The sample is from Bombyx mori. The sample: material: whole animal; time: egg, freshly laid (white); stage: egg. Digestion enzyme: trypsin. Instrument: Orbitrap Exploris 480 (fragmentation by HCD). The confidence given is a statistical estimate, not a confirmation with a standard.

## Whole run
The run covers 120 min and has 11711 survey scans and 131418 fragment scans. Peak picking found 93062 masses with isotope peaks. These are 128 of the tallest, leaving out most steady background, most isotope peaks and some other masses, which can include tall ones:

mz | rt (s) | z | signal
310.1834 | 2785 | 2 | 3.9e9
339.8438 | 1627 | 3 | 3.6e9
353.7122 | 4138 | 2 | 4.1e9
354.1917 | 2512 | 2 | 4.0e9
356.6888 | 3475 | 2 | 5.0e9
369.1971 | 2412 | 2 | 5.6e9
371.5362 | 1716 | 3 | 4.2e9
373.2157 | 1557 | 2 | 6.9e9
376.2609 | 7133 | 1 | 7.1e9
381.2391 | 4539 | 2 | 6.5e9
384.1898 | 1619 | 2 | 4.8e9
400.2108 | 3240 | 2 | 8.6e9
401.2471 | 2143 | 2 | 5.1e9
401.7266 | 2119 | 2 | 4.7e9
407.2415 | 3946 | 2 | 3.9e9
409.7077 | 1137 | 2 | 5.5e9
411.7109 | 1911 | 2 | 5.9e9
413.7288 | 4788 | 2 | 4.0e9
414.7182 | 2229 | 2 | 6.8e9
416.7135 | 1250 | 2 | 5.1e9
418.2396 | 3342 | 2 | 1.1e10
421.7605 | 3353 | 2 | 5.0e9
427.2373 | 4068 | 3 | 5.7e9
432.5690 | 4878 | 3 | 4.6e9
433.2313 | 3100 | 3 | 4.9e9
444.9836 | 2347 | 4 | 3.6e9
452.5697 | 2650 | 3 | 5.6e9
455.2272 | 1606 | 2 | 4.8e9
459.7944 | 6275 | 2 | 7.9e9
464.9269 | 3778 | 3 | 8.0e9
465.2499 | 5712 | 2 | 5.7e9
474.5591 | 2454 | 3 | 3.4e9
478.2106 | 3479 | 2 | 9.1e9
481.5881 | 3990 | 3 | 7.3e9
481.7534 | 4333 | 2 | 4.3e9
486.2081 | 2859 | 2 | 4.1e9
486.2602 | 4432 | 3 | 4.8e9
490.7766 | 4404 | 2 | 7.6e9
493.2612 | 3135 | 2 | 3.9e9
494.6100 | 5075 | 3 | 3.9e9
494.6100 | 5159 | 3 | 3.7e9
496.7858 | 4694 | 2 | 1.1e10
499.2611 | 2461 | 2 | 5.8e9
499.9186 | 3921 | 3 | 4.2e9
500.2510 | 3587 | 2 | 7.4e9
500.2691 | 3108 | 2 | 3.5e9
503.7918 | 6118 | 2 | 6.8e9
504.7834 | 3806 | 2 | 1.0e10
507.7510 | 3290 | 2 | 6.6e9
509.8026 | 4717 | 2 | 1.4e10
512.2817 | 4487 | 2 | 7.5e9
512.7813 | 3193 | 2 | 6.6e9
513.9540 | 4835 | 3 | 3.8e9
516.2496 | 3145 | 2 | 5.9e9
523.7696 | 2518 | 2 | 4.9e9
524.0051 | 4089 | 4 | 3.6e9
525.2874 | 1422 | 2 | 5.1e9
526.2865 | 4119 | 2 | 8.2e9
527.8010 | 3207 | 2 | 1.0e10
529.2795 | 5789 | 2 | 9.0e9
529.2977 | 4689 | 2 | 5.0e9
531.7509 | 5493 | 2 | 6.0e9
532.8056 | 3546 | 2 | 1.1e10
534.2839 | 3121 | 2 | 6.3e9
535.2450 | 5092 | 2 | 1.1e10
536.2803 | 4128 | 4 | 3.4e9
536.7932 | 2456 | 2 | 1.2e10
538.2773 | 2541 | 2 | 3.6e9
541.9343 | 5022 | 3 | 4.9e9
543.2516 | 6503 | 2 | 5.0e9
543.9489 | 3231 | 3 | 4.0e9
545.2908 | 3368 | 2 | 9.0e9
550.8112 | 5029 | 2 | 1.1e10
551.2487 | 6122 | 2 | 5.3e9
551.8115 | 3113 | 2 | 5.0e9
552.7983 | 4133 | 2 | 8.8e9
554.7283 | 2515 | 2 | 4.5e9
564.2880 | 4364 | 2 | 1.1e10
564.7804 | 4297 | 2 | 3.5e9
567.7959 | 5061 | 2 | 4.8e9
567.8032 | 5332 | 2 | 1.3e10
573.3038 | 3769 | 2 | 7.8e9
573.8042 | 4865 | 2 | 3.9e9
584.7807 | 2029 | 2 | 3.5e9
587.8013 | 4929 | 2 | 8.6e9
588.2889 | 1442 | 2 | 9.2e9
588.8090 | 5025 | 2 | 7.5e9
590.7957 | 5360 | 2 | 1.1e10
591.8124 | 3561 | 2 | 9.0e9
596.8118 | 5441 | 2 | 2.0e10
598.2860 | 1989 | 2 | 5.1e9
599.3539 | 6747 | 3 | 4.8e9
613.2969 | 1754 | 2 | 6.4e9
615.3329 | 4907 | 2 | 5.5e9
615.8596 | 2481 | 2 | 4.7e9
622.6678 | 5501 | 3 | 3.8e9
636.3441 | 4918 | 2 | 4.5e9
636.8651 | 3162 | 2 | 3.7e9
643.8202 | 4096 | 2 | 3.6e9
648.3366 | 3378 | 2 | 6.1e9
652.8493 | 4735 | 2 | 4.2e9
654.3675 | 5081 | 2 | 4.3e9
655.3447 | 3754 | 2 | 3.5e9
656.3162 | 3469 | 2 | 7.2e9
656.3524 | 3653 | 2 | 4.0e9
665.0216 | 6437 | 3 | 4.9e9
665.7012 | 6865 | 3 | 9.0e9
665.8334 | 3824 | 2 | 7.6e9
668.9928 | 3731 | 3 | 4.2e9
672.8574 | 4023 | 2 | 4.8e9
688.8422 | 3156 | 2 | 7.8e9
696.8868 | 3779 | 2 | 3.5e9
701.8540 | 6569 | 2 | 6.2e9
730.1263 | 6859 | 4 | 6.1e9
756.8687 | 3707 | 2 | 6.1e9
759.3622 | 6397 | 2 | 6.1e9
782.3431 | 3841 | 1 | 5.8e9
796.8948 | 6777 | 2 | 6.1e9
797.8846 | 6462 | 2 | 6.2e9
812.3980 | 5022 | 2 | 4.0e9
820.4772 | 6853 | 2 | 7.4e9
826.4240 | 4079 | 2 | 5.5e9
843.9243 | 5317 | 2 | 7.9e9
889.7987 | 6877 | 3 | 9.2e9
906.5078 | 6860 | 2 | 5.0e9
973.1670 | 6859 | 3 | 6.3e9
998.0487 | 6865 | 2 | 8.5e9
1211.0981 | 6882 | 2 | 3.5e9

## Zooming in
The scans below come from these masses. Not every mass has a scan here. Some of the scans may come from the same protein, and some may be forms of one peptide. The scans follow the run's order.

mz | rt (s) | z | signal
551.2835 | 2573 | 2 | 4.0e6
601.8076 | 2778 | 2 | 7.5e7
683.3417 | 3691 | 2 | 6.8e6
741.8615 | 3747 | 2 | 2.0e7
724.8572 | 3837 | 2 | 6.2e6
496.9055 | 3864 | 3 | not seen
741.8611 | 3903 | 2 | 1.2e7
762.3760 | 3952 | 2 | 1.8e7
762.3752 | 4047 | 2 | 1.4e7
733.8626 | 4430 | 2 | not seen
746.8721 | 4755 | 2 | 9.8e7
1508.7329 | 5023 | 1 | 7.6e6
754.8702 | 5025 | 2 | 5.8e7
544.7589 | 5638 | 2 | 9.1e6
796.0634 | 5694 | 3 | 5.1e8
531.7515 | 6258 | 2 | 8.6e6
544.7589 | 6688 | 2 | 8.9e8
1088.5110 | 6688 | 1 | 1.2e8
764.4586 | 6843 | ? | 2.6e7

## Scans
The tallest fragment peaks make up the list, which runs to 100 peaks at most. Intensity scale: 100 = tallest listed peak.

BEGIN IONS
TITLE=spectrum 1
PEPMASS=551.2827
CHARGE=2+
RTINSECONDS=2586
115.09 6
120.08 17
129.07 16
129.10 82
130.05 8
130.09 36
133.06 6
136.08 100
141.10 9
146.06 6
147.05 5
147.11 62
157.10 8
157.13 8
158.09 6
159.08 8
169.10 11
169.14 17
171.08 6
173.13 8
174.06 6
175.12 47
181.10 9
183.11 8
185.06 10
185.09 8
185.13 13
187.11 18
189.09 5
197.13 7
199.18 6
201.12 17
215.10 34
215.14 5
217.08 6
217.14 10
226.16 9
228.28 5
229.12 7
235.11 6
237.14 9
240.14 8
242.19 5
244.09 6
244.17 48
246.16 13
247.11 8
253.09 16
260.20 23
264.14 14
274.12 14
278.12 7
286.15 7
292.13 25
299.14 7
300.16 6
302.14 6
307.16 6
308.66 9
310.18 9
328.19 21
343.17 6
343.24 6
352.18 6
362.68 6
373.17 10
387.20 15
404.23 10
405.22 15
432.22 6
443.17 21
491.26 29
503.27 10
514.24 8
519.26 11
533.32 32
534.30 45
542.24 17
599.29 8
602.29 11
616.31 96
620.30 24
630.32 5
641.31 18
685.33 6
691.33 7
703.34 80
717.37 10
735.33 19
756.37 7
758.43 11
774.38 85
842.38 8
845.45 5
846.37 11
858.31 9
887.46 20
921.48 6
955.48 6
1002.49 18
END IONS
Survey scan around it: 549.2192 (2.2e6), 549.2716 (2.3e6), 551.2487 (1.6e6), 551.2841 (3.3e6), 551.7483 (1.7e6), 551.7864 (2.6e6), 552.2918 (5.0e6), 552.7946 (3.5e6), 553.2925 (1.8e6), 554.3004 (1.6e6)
Putative peptide: VDIASPSGEAR
Match confidence: near certain
Ions assigned:
158.09: y1-NH3
175.12: y1
187.11: a2
215.10: b2
246.16: y2
300.16: int. DIA
308.66: y6^2+
310.18: b3-H2O
328.19: b3
343.17: y7-H2O^2+
352.18: y7^2+
432.22: y4
519.26: y5
599.29: y6-NH3
616.31: y6
685.33: y7-H2O
703.34: y7
756.37: y8-H2O
774.38: y8
887.46: y9
1002.49: y10

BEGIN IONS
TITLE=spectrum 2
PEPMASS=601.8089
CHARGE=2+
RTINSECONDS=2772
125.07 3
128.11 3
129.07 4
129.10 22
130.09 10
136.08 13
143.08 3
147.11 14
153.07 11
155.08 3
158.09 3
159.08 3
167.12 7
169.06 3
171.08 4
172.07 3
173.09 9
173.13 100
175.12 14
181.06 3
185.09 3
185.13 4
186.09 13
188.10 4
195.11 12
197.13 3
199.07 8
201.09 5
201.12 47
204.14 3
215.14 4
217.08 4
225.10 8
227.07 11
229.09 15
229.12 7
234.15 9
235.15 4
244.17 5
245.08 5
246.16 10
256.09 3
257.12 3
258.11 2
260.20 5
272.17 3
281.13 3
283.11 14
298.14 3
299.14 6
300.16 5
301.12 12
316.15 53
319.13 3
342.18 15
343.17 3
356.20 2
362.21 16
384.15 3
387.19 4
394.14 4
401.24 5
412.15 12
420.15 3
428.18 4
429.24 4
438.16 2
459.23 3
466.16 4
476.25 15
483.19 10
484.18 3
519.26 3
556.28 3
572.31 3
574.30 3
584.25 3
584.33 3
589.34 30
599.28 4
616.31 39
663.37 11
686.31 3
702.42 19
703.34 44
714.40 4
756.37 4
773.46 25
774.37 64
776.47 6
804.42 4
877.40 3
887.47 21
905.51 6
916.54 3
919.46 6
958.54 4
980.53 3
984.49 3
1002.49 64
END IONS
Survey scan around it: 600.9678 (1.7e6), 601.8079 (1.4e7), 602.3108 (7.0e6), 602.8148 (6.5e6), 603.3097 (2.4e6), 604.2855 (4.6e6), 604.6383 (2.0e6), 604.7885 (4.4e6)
Compared with scan 1, this peptide measures about 101.05 Da heavier. Recurring here: scan 1's y1, y2, y5, y6, y7, y8, y9 and y10. Shifted by that mass: scan 1's b2 to 316.15 (b3 here), b3 to 429.24 (b4 here).
Putative peptide: TVDIASPSGEAR
Match confidence: near certain
Ions assigned:
158.09: y1-NH3
159.08: int. AS
173.09: int. EA-CO
173.13: a2
175.12: y1
185.09: int. SP
185.13: int. IA
201.09: int. EA
201.12: b2
229.12: int. DI
246.16: y2
258.11: int. GEA
298.14: b3-H2O
300.16: int. DIA
316.15: b3
343.17: y7-H2O^2+
387.19: int. DIAS
401.24: a4
429.24: b4
519.26: y5
599.28: y6-NH3
616.31: y6
686.31: y7-NH3
703.34: y7
756.37: y8-H2O
774.37: y8
887.47: y9
984.49: y10-H2O
1002.49: y10

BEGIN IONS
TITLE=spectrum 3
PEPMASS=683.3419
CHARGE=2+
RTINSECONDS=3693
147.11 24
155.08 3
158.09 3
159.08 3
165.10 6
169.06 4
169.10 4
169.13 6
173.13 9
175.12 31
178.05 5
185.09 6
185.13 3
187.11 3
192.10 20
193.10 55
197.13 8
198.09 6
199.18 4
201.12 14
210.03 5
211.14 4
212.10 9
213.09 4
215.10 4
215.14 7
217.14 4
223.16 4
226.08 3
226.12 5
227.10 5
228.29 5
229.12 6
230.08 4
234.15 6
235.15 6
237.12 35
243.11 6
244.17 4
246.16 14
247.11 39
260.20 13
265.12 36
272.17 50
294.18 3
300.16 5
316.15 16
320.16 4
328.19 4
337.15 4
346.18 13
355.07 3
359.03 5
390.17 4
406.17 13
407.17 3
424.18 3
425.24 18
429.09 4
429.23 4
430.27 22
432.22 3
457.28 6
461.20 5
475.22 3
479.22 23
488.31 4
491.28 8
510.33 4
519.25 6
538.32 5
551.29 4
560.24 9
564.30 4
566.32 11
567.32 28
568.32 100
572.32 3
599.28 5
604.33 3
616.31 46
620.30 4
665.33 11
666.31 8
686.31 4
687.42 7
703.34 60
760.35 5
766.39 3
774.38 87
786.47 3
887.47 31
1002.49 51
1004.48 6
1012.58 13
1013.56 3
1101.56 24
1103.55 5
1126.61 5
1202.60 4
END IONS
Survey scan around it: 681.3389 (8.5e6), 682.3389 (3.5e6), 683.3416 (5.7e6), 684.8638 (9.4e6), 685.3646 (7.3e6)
Compared with scan 2, this peptide measures about 163.07 Da heavier. The peaks in common include scan 2's y1, y2, y5, y6, y7, y8, y9 and y10. Moved by the same mass: scan 2's b3 to 479.22 (b4 here).
Putative peptide: YTVDIASPSGEAR
Match confidence: near certain
Ions assigned:
158.09: y1-NH3
159.08: int. AS
173.13: int. TV-CO
175.12: y1
185.09: int. SP
185.13: int. IA
187.11: int. VD-CO
201.12: int. TV
215.10: int. VD
229.12: int. DI
237.12: a2
246.16: y2
247.11: b2-H2O
265.12: b2
300.16: int. DIA
316.15: int. TVD
328.19: int. VDI
346.18: b3-H2O
432.22: y4
461.20: b4-H2O
479.22: b4
519.25: y5
599.28: y6-NH3
616.31: y6
686.31: y7-NH3
703.34: y7
774.38: y8
887.47: y9
1002.49: y10
1101.56: y11
1202.60: y12

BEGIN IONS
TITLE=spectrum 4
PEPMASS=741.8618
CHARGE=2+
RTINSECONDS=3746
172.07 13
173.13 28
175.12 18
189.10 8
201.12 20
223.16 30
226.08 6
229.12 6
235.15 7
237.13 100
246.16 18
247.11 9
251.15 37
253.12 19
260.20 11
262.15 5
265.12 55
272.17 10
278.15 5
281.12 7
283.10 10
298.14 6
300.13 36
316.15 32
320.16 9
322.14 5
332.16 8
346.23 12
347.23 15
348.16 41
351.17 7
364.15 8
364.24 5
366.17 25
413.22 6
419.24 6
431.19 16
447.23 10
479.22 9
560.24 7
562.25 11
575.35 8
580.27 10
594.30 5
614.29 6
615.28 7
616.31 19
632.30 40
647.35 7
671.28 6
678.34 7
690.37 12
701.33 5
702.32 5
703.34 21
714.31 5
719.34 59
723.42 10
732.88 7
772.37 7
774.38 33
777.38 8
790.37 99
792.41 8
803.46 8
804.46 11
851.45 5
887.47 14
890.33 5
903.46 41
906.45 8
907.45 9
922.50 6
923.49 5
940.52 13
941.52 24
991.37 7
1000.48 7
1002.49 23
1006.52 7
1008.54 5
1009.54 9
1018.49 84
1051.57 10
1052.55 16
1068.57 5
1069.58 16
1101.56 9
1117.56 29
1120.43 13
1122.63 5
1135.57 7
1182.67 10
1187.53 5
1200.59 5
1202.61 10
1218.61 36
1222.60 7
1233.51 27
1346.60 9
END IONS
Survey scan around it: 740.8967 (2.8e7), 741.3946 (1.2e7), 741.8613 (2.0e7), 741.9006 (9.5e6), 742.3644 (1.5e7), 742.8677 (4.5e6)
Relative to scan 3, the neutral mass is about 117.04 Da heavier. Shared peaks include scan 3's y1 and y2. Moved by the same mass: scan 3's y11 to 1218.61 (y12 here).
Putative peptide: TYTVDIASP(ox)SGEAR
Match confidence: likely
Ions assigned:
173.13: int. TV-CO
175.12: y1
201.12: int. TV
229.12: int. DI
237.13: a2
246.16: y2
247.11: b2-H2O
265.12: b2
298.14: int. TVD-H2O
316.15: int. TVD
348.16: b3-H2O
366.17: b3
447.23: b4-H2O
479.22: int. YTVD
562.25: b5-H2O
580.27: b5
614.29: y6-H2O
615.28: y6-NH3
632.30: y6
701.33: y7-H2O
719.34: y7
772.37: y8-H2O
790.37: y8
903.46: y9
1000.48: y10-H2O
1018.49: y10
1117.56: y11
1200.59: y12-H2O
1218.61: y12

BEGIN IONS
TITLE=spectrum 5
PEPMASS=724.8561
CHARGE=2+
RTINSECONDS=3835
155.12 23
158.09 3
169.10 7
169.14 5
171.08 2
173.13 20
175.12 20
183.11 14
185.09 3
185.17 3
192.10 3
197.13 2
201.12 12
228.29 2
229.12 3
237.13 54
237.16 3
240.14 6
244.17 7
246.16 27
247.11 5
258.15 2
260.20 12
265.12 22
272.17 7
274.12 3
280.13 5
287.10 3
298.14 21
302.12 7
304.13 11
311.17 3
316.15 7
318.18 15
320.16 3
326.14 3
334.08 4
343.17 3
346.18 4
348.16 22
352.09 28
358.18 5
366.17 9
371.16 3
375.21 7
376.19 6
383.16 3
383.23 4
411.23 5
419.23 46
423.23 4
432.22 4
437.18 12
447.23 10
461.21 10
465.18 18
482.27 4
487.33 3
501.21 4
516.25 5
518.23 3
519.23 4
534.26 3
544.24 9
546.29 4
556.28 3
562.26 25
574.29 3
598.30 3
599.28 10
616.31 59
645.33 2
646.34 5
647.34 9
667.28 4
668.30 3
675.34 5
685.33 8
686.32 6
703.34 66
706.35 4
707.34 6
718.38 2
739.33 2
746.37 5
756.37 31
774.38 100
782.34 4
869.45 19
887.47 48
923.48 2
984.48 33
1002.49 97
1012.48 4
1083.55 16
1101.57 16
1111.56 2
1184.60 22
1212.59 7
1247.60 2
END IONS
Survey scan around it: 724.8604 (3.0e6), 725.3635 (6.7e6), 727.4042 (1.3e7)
Relative to scan 3, this peptide measures about 83.03 Da heavier. The peaks in common include that scan's y1, y2, y4, y6, y7, y8 and y9. Shifted by that mass: that scan's b4 to 562.26 (b5 here), y11 to 1184.60 (y12 here).
Putative peptide: TYTVD(-h2o)IASPSGEAR
Match confidence: likely
Alternatives: TYT(-h2o)VDIASPSGEAR [long shot]
The peaks do not settle the modification site.
Ions assigned, assuming the first:
158.09: y1-NH3
173.13: int. TV-CO
175.12: y1
183.11: int. TV-H2O
185.09: int. SP
201.12: int. TV
237.13: a2
246.16: y2
247.11: b2-H2O
265.12: b2
280.13: int. TVD(-h2o)-H2O
298.14: int. TVD(-h2o)
343.17: y7-H2O^2+
348.16: b3-H2O
366.17: b3
371.16: int. PSGE
375.21: y3
411.23: int. TVD(-h2o)I
432.22: y4
447.23: b4-H2O
461.21: int. YTVD(-h2o)
534.26: a5
544.24: b5-H2O
562.26: b5
598.30: y6-H2O
599.28: y6-NH3
616.31: y6
647.34: a6
675.34: b6
685.33: y7-H2O
686.32: y7-NH3
703.34: y7
718.38: a7
746.37: b7
756.37: y8-H2O
774.38: y8
869.45: y9-H2O
887.47: y9
984.48: y10
1083.55: y11
1184.60: y12

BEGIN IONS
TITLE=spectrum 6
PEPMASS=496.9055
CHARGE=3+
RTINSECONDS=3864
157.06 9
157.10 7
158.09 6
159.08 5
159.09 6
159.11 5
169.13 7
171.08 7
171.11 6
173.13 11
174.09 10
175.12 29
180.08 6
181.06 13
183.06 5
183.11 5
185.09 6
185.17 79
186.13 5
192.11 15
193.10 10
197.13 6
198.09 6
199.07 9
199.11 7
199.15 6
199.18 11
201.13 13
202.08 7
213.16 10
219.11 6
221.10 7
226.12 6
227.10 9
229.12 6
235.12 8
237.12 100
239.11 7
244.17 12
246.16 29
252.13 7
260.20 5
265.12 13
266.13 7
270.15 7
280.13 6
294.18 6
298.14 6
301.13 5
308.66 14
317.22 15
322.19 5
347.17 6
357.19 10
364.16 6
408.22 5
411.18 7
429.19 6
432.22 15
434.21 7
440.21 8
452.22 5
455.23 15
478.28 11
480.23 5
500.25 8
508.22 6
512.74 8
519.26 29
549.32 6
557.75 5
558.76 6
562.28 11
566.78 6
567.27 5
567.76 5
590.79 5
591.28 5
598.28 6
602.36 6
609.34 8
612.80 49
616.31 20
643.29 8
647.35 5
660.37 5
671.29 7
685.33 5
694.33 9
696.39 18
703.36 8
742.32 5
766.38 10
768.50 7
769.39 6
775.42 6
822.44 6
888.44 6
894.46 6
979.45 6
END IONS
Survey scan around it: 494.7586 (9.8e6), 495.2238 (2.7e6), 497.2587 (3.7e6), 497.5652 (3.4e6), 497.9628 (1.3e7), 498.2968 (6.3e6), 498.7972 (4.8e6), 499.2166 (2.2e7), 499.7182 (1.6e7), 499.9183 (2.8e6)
Relative to scan 3, the neutral mass is about 123.03 Da heavier. The peaks in common include that scan's y1, y2, y4, y5 and y6.
Putative peptide: TYTVDIASPSGEAR, carrying a sodium ion in place of a proton (+21.982 Da) at an undetermined site
Match confidence: very likely
Ions assigned:
158.09: y1-NH3
175.12: y1
237.12: a2
246.16: y2
265.12: b2
308.66: y6^2+
357.19: y3-H2O
432.22: y4
512.74: y10^2+
519.26: y5
562.28: y11^2+
612.80: y12^2+
616.31: y6
685.33: y7-H2O
694.33: y13^2+

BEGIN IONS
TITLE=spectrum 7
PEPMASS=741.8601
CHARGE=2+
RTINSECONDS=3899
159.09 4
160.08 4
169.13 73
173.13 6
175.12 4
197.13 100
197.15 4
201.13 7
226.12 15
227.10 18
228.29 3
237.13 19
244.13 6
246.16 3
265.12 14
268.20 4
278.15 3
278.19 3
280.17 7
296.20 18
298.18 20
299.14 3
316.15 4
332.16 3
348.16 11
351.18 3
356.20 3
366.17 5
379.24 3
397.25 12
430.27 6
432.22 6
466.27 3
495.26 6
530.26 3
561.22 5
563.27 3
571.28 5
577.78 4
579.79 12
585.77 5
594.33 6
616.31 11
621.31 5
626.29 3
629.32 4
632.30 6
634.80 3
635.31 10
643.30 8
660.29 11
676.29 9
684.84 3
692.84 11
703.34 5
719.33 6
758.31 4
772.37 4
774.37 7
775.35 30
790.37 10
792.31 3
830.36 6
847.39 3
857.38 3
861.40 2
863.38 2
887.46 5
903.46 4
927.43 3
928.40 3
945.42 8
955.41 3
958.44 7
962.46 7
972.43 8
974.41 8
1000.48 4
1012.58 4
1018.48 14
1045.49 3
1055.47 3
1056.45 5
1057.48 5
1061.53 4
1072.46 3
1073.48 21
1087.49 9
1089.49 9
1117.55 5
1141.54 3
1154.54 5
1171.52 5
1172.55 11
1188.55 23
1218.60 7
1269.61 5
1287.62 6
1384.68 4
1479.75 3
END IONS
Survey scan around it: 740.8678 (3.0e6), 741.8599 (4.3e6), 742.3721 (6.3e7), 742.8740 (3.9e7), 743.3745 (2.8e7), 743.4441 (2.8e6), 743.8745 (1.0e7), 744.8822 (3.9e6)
Putative peptide: TYTVDIASP(ox)SGEAR
Match confidence: long shot
Ions assigned:
175.12: y1
237.13: a2
246.16: y2
265.12: b2
348.16: b3-H2O
366.17: b3
432.22: y4
632.30: y6
719.33: y7
772.37: y8-H2O
790.37: y8
903.46: y9
1018.48: y10
1117.55: y11
1218.60: y12

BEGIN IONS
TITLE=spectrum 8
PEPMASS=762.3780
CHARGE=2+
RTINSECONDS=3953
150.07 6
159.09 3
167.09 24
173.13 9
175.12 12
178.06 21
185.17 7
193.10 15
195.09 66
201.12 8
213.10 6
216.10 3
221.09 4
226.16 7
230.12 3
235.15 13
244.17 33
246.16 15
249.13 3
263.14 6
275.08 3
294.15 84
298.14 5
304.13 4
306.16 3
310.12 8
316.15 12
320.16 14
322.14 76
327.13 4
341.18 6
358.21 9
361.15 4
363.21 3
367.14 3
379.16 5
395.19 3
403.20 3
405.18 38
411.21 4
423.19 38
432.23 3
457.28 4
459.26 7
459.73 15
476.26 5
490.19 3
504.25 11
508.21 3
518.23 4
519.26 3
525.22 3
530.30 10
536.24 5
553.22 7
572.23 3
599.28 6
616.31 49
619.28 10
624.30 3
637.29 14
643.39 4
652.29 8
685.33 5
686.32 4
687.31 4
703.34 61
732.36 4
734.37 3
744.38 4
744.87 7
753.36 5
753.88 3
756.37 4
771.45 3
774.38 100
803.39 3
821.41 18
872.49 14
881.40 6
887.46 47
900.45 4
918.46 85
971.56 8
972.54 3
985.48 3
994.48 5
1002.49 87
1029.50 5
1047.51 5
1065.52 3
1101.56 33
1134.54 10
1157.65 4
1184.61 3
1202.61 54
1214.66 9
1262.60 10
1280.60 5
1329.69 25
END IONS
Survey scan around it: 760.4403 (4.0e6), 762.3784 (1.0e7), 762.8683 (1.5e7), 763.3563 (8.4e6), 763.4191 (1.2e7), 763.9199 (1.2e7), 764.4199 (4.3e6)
Putative peptide: (cam)-TYTVDIASPSGEAR
Match confidence: toss-up
Ions assigned:
173.13: int. TV-CO
175.12: y1
201.12: int. TV
246.16: y2
294.15: a2
298.14: int. TVD-H2O
304.13: b2-H2O
316.15: int. TVD
322.14: b2
395.19: a3
405.18: b3-H2O
423.19: b3
432.23: y4
504.25: b4-H2O
519.26: y5
599.28: y6-NH3
616.31: y6
619.28: b5-H2O
637.29: b5
685.33: y7-H2O
686.32: y7-NH3
703.34: y7
732.36: b6-H2O
756.37: y8-H2O
774.38: y8
803.39: b7-H2O
821.41: b7
887.46: y9
1002.49: y10
1101.56: y11
1202.61: y12

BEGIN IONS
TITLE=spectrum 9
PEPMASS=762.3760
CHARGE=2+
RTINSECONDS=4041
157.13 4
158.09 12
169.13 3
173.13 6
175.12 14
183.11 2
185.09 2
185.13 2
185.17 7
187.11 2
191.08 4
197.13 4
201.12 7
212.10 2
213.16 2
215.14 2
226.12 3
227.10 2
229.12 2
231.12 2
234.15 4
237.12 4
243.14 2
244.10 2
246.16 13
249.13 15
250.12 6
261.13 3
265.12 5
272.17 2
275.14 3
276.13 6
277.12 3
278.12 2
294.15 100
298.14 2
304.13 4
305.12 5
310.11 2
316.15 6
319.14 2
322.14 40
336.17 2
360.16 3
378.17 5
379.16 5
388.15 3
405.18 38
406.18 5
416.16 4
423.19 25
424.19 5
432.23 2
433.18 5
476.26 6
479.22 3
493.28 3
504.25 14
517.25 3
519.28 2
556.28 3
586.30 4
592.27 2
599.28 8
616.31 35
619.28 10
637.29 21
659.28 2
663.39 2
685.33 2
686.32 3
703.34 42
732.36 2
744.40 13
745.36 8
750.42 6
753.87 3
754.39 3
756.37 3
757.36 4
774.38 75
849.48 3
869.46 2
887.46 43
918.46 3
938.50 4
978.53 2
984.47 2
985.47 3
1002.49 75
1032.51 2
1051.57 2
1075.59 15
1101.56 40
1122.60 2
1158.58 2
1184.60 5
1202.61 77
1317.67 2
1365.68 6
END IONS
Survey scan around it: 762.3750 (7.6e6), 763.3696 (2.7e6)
Compared with scan 6, the neutral mass is about 35.04 Da heavier. Recurring here: that scan's y1, y2, y4 and y6.
Putative peptide: (cam)-TYTVDIASPSGEAR
Match confidence: likely
Ions assigned:
157.13: int. IA-CO
158.09: y1-NH3
173.13: int. TV-CO
175.12: y1
183.11: int. TV-H2O
185.09: int. SP
185.13: int. IA
201.12: int. TV
229.12: int. DI
237.12: int. YT-CO
246.16: y2
265.12: int. YT
294.15: a2
298.14: int. TVD-H2O
304.13: b2-H2O
316.15: int. TVD
322.14: b2
405.18: b3-H2O
423.19: b3
432.23: y4
479.22: int. YTVD
504.25: b4-H2O
599.28: y6-NH3
616.31: y6
619.28: b5-H2O
637.29: b5
685.33: y7-H2O
686.32: y7-NH3
703.34: y7
732.36: b6-H2O
756.37: y8-H2O
757.36: y8-NH3
774.38: y8
869.46: y9-H2O
887.46: y9
985.47: y10-NH3
1002.49: y10
1101.56: y11
1184.60: y12-H2O
1202.61: y12
1365.68: y13

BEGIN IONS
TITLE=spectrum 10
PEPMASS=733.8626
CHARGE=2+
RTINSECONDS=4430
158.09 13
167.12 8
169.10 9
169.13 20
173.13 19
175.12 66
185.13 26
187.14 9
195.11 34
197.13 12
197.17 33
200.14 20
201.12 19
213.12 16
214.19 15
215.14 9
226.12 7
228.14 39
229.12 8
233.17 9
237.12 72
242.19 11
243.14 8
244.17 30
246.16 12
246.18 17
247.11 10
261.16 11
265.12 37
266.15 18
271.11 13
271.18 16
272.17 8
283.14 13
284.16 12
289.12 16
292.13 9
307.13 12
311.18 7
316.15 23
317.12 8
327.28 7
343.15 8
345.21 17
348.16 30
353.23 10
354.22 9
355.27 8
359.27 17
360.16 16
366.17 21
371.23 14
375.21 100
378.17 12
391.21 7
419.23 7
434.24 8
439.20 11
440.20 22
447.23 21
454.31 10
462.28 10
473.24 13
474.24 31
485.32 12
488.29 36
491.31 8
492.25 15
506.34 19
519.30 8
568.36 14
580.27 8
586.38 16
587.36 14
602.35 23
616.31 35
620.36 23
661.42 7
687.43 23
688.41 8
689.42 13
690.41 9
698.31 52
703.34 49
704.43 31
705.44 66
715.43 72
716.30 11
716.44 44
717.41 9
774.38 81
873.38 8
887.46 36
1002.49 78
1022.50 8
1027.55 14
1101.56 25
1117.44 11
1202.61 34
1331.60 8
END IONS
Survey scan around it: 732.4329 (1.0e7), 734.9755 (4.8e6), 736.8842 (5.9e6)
Compared with scan 6, the neutral mass is about 21.98 Da lighter. Shared peaks include that scan's b2, y1, y2 and y6.
Putative peptide: TYTVDIASPSGEAR
Match confidence: near certain
Ions assigned:
158.09: y1-NH3
175.12: y1
237.12: a2
246.16: y2
247.11: b2-H2O
265.12: b2
316.15: int. TVD
348.16: b3-H2O
366.17: b3
375.21: y3
447.23: b4-H2O
580.27: b5
616.31: y6
703.34: y7
774.38: y8
887.46: y9
1002.49: y10
1101.56: y11
1202.61: y12

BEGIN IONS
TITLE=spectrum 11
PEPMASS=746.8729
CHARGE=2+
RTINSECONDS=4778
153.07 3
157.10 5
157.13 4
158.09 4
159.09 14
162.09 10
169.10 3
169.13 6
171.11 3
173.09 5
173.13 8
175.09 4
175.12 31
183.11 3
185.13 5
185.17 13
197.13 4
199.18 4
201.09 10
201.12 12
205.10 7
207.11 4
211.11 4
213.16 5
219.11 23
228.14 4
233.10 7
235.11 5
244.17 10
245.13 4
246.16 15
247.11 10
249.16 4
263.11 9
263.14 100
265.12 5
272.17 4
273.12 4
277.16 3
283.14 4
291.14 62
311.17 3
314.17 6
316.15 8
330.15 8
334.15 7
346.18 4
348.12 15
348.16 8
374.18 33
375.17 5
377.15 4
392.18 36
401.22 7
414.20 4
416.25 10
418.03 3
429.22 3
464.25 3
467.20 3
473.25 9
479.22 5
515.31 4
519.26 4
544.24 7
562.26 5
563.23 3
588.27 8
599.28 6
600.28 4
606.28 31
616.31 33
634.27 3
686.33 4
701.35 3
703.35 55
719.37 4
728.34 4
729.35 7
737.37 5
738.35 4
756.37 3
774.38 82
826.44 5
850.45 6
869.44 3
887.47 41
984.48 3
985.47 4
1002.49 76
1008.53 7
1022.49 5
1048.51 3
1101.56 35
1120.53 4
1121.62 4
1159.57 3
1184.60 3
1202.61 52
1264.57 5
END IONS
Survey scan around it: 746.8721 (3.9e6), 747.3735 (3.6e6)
Relative to scan 10, the neutral mass is about 26.02 Da heavier. Recurring here: scan 10's y2, y6, y7, y8, y9, y10, y11 and y12. Shifted by that mass: scan 10's b2 to 291.14, b3 to 392.18, b5 to 606.28.
Putative peptide: (+26)-TYTVDIASPSGEAR
Match confidence: likely
Ions assigned:
157.13: int. IA-CO
158.09: y1-NH3
173.09: int. EA-CO
173.13: int. TV-CO
175.12: y1
183.11: int. TV-H2O
185.13: int. IA
201.09: int. EA
201.12: int. TV
246.16: y2
247.11: int. YT-H2O
263.14: a2
265.12: int. YT
273.12: b2-H2O
291.14: b2
316.15: int. TVD
374.18: b3-H2O
392.18: b3
473.25: b4-H2O
479.22: int. YTVD
519.26: y5
588.27: b5-H2O
599.28: y6-NH3
606.28: b5
616.31: y6
701.35: b6-H2O
703.35: y7
719.37: b6
738.35: precursor-NH3^2+
756.37: y8-H2O
774.38: y8
887.47: y9
984.48: y10-H2O
985.47: y10-NH3
1002.49: y10
1101.56: y11
1184.60: y12-H2O
1202.61: y12

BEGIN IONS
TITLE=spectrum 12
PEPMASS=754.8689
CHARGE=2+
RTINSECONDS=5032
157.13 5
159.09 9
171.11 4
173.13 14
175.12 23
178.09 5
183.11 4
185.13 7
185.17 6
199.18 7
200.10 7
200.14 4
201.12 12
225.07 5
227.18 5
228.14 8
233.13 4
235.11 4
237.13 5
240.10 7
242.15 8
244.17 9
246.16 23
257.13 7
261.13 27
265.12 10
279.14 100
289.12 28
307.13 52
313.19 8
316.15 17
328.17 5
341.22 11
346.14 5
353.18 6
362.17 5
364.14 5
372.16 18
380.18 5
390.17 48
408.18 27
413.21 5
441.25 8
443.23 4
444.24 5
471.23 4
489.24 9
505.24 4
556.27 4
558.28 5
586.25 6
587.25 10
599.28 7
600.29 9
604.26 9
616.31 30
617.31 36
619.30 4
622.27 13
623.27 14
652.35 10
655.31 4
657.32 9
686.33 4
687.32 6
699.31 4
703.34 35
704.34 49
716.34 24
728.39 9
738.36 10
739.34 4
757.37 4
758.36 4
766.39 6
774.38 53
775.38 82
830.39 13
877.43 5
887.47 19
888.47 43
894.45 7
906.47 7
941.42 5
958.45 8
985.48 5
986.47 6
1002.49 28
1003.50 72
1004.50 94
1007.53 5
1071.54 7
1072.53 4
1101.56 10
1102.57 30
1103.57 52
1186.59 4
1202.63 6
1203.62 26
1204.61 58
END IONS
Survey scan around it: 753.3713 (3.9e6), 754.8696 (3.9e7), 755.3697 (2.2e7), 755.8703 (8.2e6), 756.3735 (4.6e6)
Compared with scan 10, this peptide measures about 42.01 Da heavier. The peaks in common include that scan's y1, y2, y6, y7, y8, y9, y10 and y11. Moved by the same mass: scan 10's b2 to 307.13, b3 to 408.18, b5 to 622.27.
Putative peptide: (ac)-TYTVDIASPSGEAR
Match confidence: very likely
Ions assigned:
175.12: y1
246.16: y2
279.14: a2
289.12: b2-H2O
307.13: b2
316.15: int. TVD
380.18: a3
390.17: b3-H2O
408.18: b3
489.24: b4-H2O
599.28: y6-NH3
604.26: b5-H2O
616.31: y6
622.27: b5
703.34: y7
774.38: y8
887.47: y9
1002.49: y10
1101.56: y11

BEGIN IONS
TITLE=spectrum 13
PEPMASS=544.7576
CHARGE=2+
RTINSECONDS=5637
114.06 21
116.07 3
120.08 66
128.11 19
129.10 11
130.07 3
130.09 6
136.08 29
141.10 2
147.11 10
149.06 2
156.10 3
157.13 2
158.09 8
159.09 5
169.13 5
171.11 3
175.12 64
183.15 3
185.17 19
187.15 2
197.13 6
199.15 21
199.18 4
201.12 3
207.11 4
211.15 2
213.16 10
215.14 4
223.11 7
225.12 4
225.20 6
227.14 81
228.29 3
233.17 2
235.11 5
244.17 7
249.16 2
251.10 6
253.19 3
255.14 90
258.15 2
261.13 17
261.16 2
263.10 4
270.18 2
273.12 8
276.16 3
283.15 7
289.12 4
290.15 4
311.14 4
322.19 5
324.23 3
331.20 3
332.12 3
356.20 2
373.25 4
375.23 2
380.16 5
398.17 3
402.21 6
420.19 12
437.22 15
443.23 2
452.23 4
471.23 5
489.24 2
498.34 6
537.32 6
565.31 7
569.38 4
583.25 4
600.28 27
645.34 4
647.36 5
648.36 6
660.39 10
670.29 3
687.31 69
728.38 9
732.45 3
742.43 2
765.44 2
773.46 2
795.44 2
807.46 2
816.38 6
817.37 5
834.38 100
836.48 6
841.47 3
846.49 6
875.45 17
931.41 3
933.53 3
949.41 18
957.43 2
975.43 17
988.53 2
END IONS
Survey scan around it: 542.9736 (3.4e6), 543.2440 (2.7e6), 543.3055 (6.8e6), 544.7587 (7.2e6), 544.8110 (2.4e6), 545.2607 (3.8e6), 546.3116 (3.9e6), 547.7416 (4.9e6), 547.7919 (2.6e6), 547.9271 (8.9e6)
Putative peptide: (+26)-IDFSYFDR
Match confidence: very likely
Ions assigned:
120.08: imm F
136.08: imm Y
158.09: y1-NH3
175.12: y1
207.11: int. FS-CO
223.11: int. SY-CO
227.14: a2
235.11: int. FS
251.10: int. SY
255.14: b2
263.10: int. DF
273.12: y2-NH3
283.15: int. YF-CO
290.15: y2
311.14: int. YF
402.21: b3
420.19: y3-NH3
437.22: y3
471.23: b4-H2O
489.24: b4
583.25: y4-NH3
600.28: y4
687.31: y5
816.38: y6-H2O
834.38: y6
931.41: y7-H2O
949.41: y7

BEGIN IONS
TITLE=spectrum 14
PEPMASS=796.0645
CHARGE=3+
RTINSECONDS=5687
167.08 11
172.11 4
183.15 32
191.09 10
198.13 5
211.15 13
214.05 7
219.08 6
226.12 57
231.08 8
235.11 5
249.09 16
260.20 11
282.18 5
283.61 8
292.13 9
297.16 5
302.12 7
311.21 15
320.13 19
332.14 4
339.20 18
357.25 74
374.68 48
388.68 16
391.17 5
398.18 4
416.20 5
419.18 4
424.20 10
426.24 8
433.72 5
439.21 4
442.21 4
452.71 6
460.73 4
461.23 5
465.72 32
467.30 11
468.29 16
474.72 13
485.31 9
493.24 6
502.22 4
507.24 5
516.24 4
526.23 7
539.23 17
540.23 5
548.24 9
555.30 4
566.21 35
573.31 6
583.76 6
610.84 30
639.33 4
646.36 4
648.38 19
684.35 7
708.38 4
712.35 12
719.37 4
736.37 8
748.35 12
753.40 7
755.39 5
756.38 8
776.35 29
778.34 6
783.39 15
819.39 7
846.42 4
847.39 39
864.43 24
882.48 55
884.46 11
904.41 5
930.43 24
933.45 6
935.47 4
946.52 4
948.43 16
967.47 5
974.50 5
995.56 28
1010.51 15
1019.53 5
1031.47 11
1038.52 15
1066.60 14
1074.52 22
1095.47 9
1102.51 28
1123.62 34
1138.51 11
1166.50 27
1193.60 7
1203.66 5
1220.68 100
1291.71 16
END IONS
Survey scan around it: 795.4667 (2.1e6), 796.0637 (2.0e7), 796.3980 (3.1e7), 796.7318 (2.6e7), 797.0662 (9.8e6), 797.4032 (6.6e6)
Putative peptide: M(diox)RDMPIATM(ox)APGALSFYQPLK
Match confidence: toss-up
Alternatives: MRDM(diox)PIATM(ox)APGALSFYQPLK [toss-up]
The peaks do not settle the modification site.
Ions assigned, assuming the first:
183.15: int. PI-CO
191.09: int. M(ox)A-CO
198.13: int. QP-CO
211.15: int. PI
219.08: int. M(ox)A
226.12: int. QP
231.08: int. TM(ox)-H2O
235.11: int. SF
249.09: int. TM(ox)
260.20: y2
282.18: int. PIA
283.61: b4^2+
292.13: int. YQ
297.16: int. APGA
302.12: int. ATM(ox)-H2O
320.13: int. ATM(ox)
332.14: b5^2+
339.20: int. QPL
357.25: y3
388.68: b6^2+
391.17: int. ATM(ox)A
424.20: b7^2+
426.24: int. PGALS
465.72: b8-H2O^2+
467.30: y4-H2O
468.29: y4-NH3
474.72: b8^2+
485.31: y4
539.23: b9-H2O^2+
548.24: b9^2+
566.21: b4
583.76: b10^2+
610.84: y11^2+
646.36: y12^2+
648.38: y5
748.35: a6
776.35: b6
819.39: a7
847.39: b7
882.48: y7
930.43: b8-H2O
948.43: b8
995.56: y8
1031.47: b9-CH4SO
1066.60: y9
1095.47: b9
1102.51: b10-CH4SO
1123.62: y10
1138.51: a10
1166.50: b10
1193.60: precursor^2+
1203.66: y11-NH3
1220.68: y11
1291.71: y12

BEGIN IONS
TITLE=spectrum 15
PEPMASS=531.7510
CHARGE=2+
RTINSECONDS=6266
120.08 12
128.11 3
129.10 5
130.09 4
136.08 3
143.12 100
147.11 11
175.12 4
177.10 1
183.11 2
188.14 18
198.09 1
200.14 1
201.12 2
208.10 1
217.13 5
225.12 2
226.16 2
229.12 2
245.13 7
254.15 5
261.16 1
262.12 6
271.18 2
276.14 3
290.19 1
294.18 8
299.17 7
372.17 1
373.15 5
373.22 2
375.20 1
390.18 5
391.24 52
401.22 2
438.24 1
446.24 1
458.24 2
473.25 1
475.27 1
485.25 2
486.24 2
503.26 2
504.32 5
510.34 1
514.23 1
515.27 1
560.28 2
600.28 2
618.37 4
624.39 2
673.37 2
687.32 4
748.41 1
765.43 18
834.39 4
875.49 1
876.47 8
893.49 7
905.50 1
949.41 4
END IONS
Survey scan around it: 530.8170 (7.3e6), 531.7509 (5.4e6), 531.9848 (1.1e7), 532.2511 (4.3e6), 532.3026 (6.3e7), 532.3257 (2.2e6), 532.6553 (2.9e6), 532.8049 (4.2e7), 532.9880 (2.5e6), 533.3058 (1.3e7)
Relative to scan 13, the neutral mass is about 26.01 Da lighter. Recurring here: scan 13's y1, y4, y5, y6 and y7. Moved by the same mass: that scan's b2 to 229.12.
Putative peptide: IDFSYFDR
Match confidence: very likely
Ions assigned:
120.08: imm F
136.08: imm Y
175.12: y1
201.12: a2
229.12: b2
600.28: y4
687.32: y5
834.39: y6
949.41: y7

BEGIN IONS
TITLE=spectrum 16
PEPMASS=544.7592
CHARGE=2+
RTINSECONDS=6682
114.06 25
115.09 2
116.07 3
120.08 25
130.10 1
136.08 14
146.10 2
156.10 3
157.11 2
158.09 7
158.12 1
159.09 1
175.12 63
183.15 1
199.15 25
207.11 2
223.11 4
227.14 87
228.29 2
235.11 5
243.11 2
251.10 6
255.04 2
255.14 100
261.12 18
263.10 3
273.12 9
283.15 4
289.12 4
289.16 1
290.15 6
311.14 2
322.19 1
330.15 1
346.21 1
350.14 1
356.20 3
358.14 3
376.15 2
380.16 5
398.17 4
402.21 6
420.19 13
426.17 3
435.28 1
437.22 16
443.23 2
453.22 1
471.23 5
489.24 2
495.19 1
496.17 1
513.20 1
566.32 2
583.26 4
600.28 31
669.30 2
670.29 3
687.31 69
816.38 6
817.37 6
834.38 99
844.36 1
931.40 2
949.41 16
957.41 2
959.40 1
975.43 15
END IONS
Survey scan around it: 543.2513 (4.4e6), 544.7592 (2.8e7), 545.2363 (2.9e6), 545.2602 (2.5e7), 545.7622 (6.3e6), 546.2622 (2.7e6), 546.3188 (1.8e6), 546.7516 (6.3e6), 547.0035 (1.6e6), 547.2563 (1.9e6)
Same precursor as scan 13, but 17 min later. Recurring here: that scan's b4, y1, y2, y3, y4, y5, y6 and y7.
Putative peptide: (+26)-IDFSYFDR
Match confidence: very likely
Ions assigned:
120.08: imm F
136.08: imm Y
157.11: y1-H2O
158.09: y1-NH3
175.12: y1
207.11: int. FS-CO
223.11: int. SY-CO
227.14: a2
235.11: int. FS
251.10: int. SY
255.14: b2
263.10: int. DF
273.12: y2-NH3
283.15: int. YF-CO
290.15: y2
311.14: int. YF
350.14: int. DFS
380.16: int. FSY-H2O
398.17: int. FSY
402.21: b3
420.19: y3-NH3
426.17: int. YFD
437.22: y3
471.23: b4-H2O
489.24: b4
513.20: int. DFSY
583.26: y4-NH3
600.28: y4
669.30: y5-H2O
670.29: y5-NH3
687.31: y5
816.38: y6-H2O
834.38: y6
931.40: y7-H2O
949.41: y7

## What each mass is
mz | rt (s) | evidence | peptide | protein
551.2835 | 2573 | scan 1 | VDIASPSGEAR | VG
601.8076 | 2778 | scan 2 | TVDIASPSGEAR | VG
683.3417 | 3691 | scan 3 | YTVDIASPSGEAR | VG
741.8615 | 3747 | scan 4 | TYTVDIASP(ox)SGEAR (uncertain) | VG, if the peptide is right
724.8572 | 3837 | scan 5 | TYTVD(-h2o)IASPSGEAR (uncertain) | VG, if the peptide is right
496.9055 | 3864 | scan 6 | TYTVDIASPSGEAR with a sodium ion in place of a proton (+21.982 Da) (unlocalised) | VG
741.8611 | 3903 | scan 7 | TYTVDIASP(ox)SGEAR (only a guess) | VG, if the peptide is right
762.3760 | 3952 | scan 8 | (cam)-TYTVDIASPSGEAR (only a guess) | VG, if the peptide is right
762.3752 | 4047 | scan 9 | (cam)-TYTVDIASPSGEAR (uncertain) | VG, if the peptide is right
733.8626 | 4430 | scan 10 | TYTVDIASPSGEAR | VG
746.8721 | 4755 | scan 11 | (+26)-TYTVDIASPSGEAR (uncertain) | VG, if the peptide is right
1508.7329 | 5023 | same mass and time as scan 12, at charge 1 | (ac)-TYTVDIASPSGEAR | VG
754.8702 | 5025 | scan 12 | (ac)-TYTVDIASPSGEAR | VG
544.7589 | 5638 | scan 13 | (+26)-IDFSYFDR | VG
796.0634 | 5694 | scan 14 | M(diox)RDMPIATM(ox)APGALSFYQPLK (site uncertain) | VG
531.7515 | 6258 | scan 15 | IDFSYFDR | VG
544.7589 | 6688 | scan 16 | (+26)-IDFSYFDR | VG
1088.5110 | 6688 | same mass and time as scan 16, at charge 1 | (+26)-IDFSYFDR | VG
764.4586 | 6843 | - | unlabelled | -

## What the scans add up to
- Scans 1, 2, 3, 6, 10, 12, 13, 14, 15 and 16: 6 peptides of Vitellogenin (VG, Q27309). These scans cover residues 1391-1433 of its 1782 residues. Scans 4, 5, 7, 8, 9 and 11 may belong here too.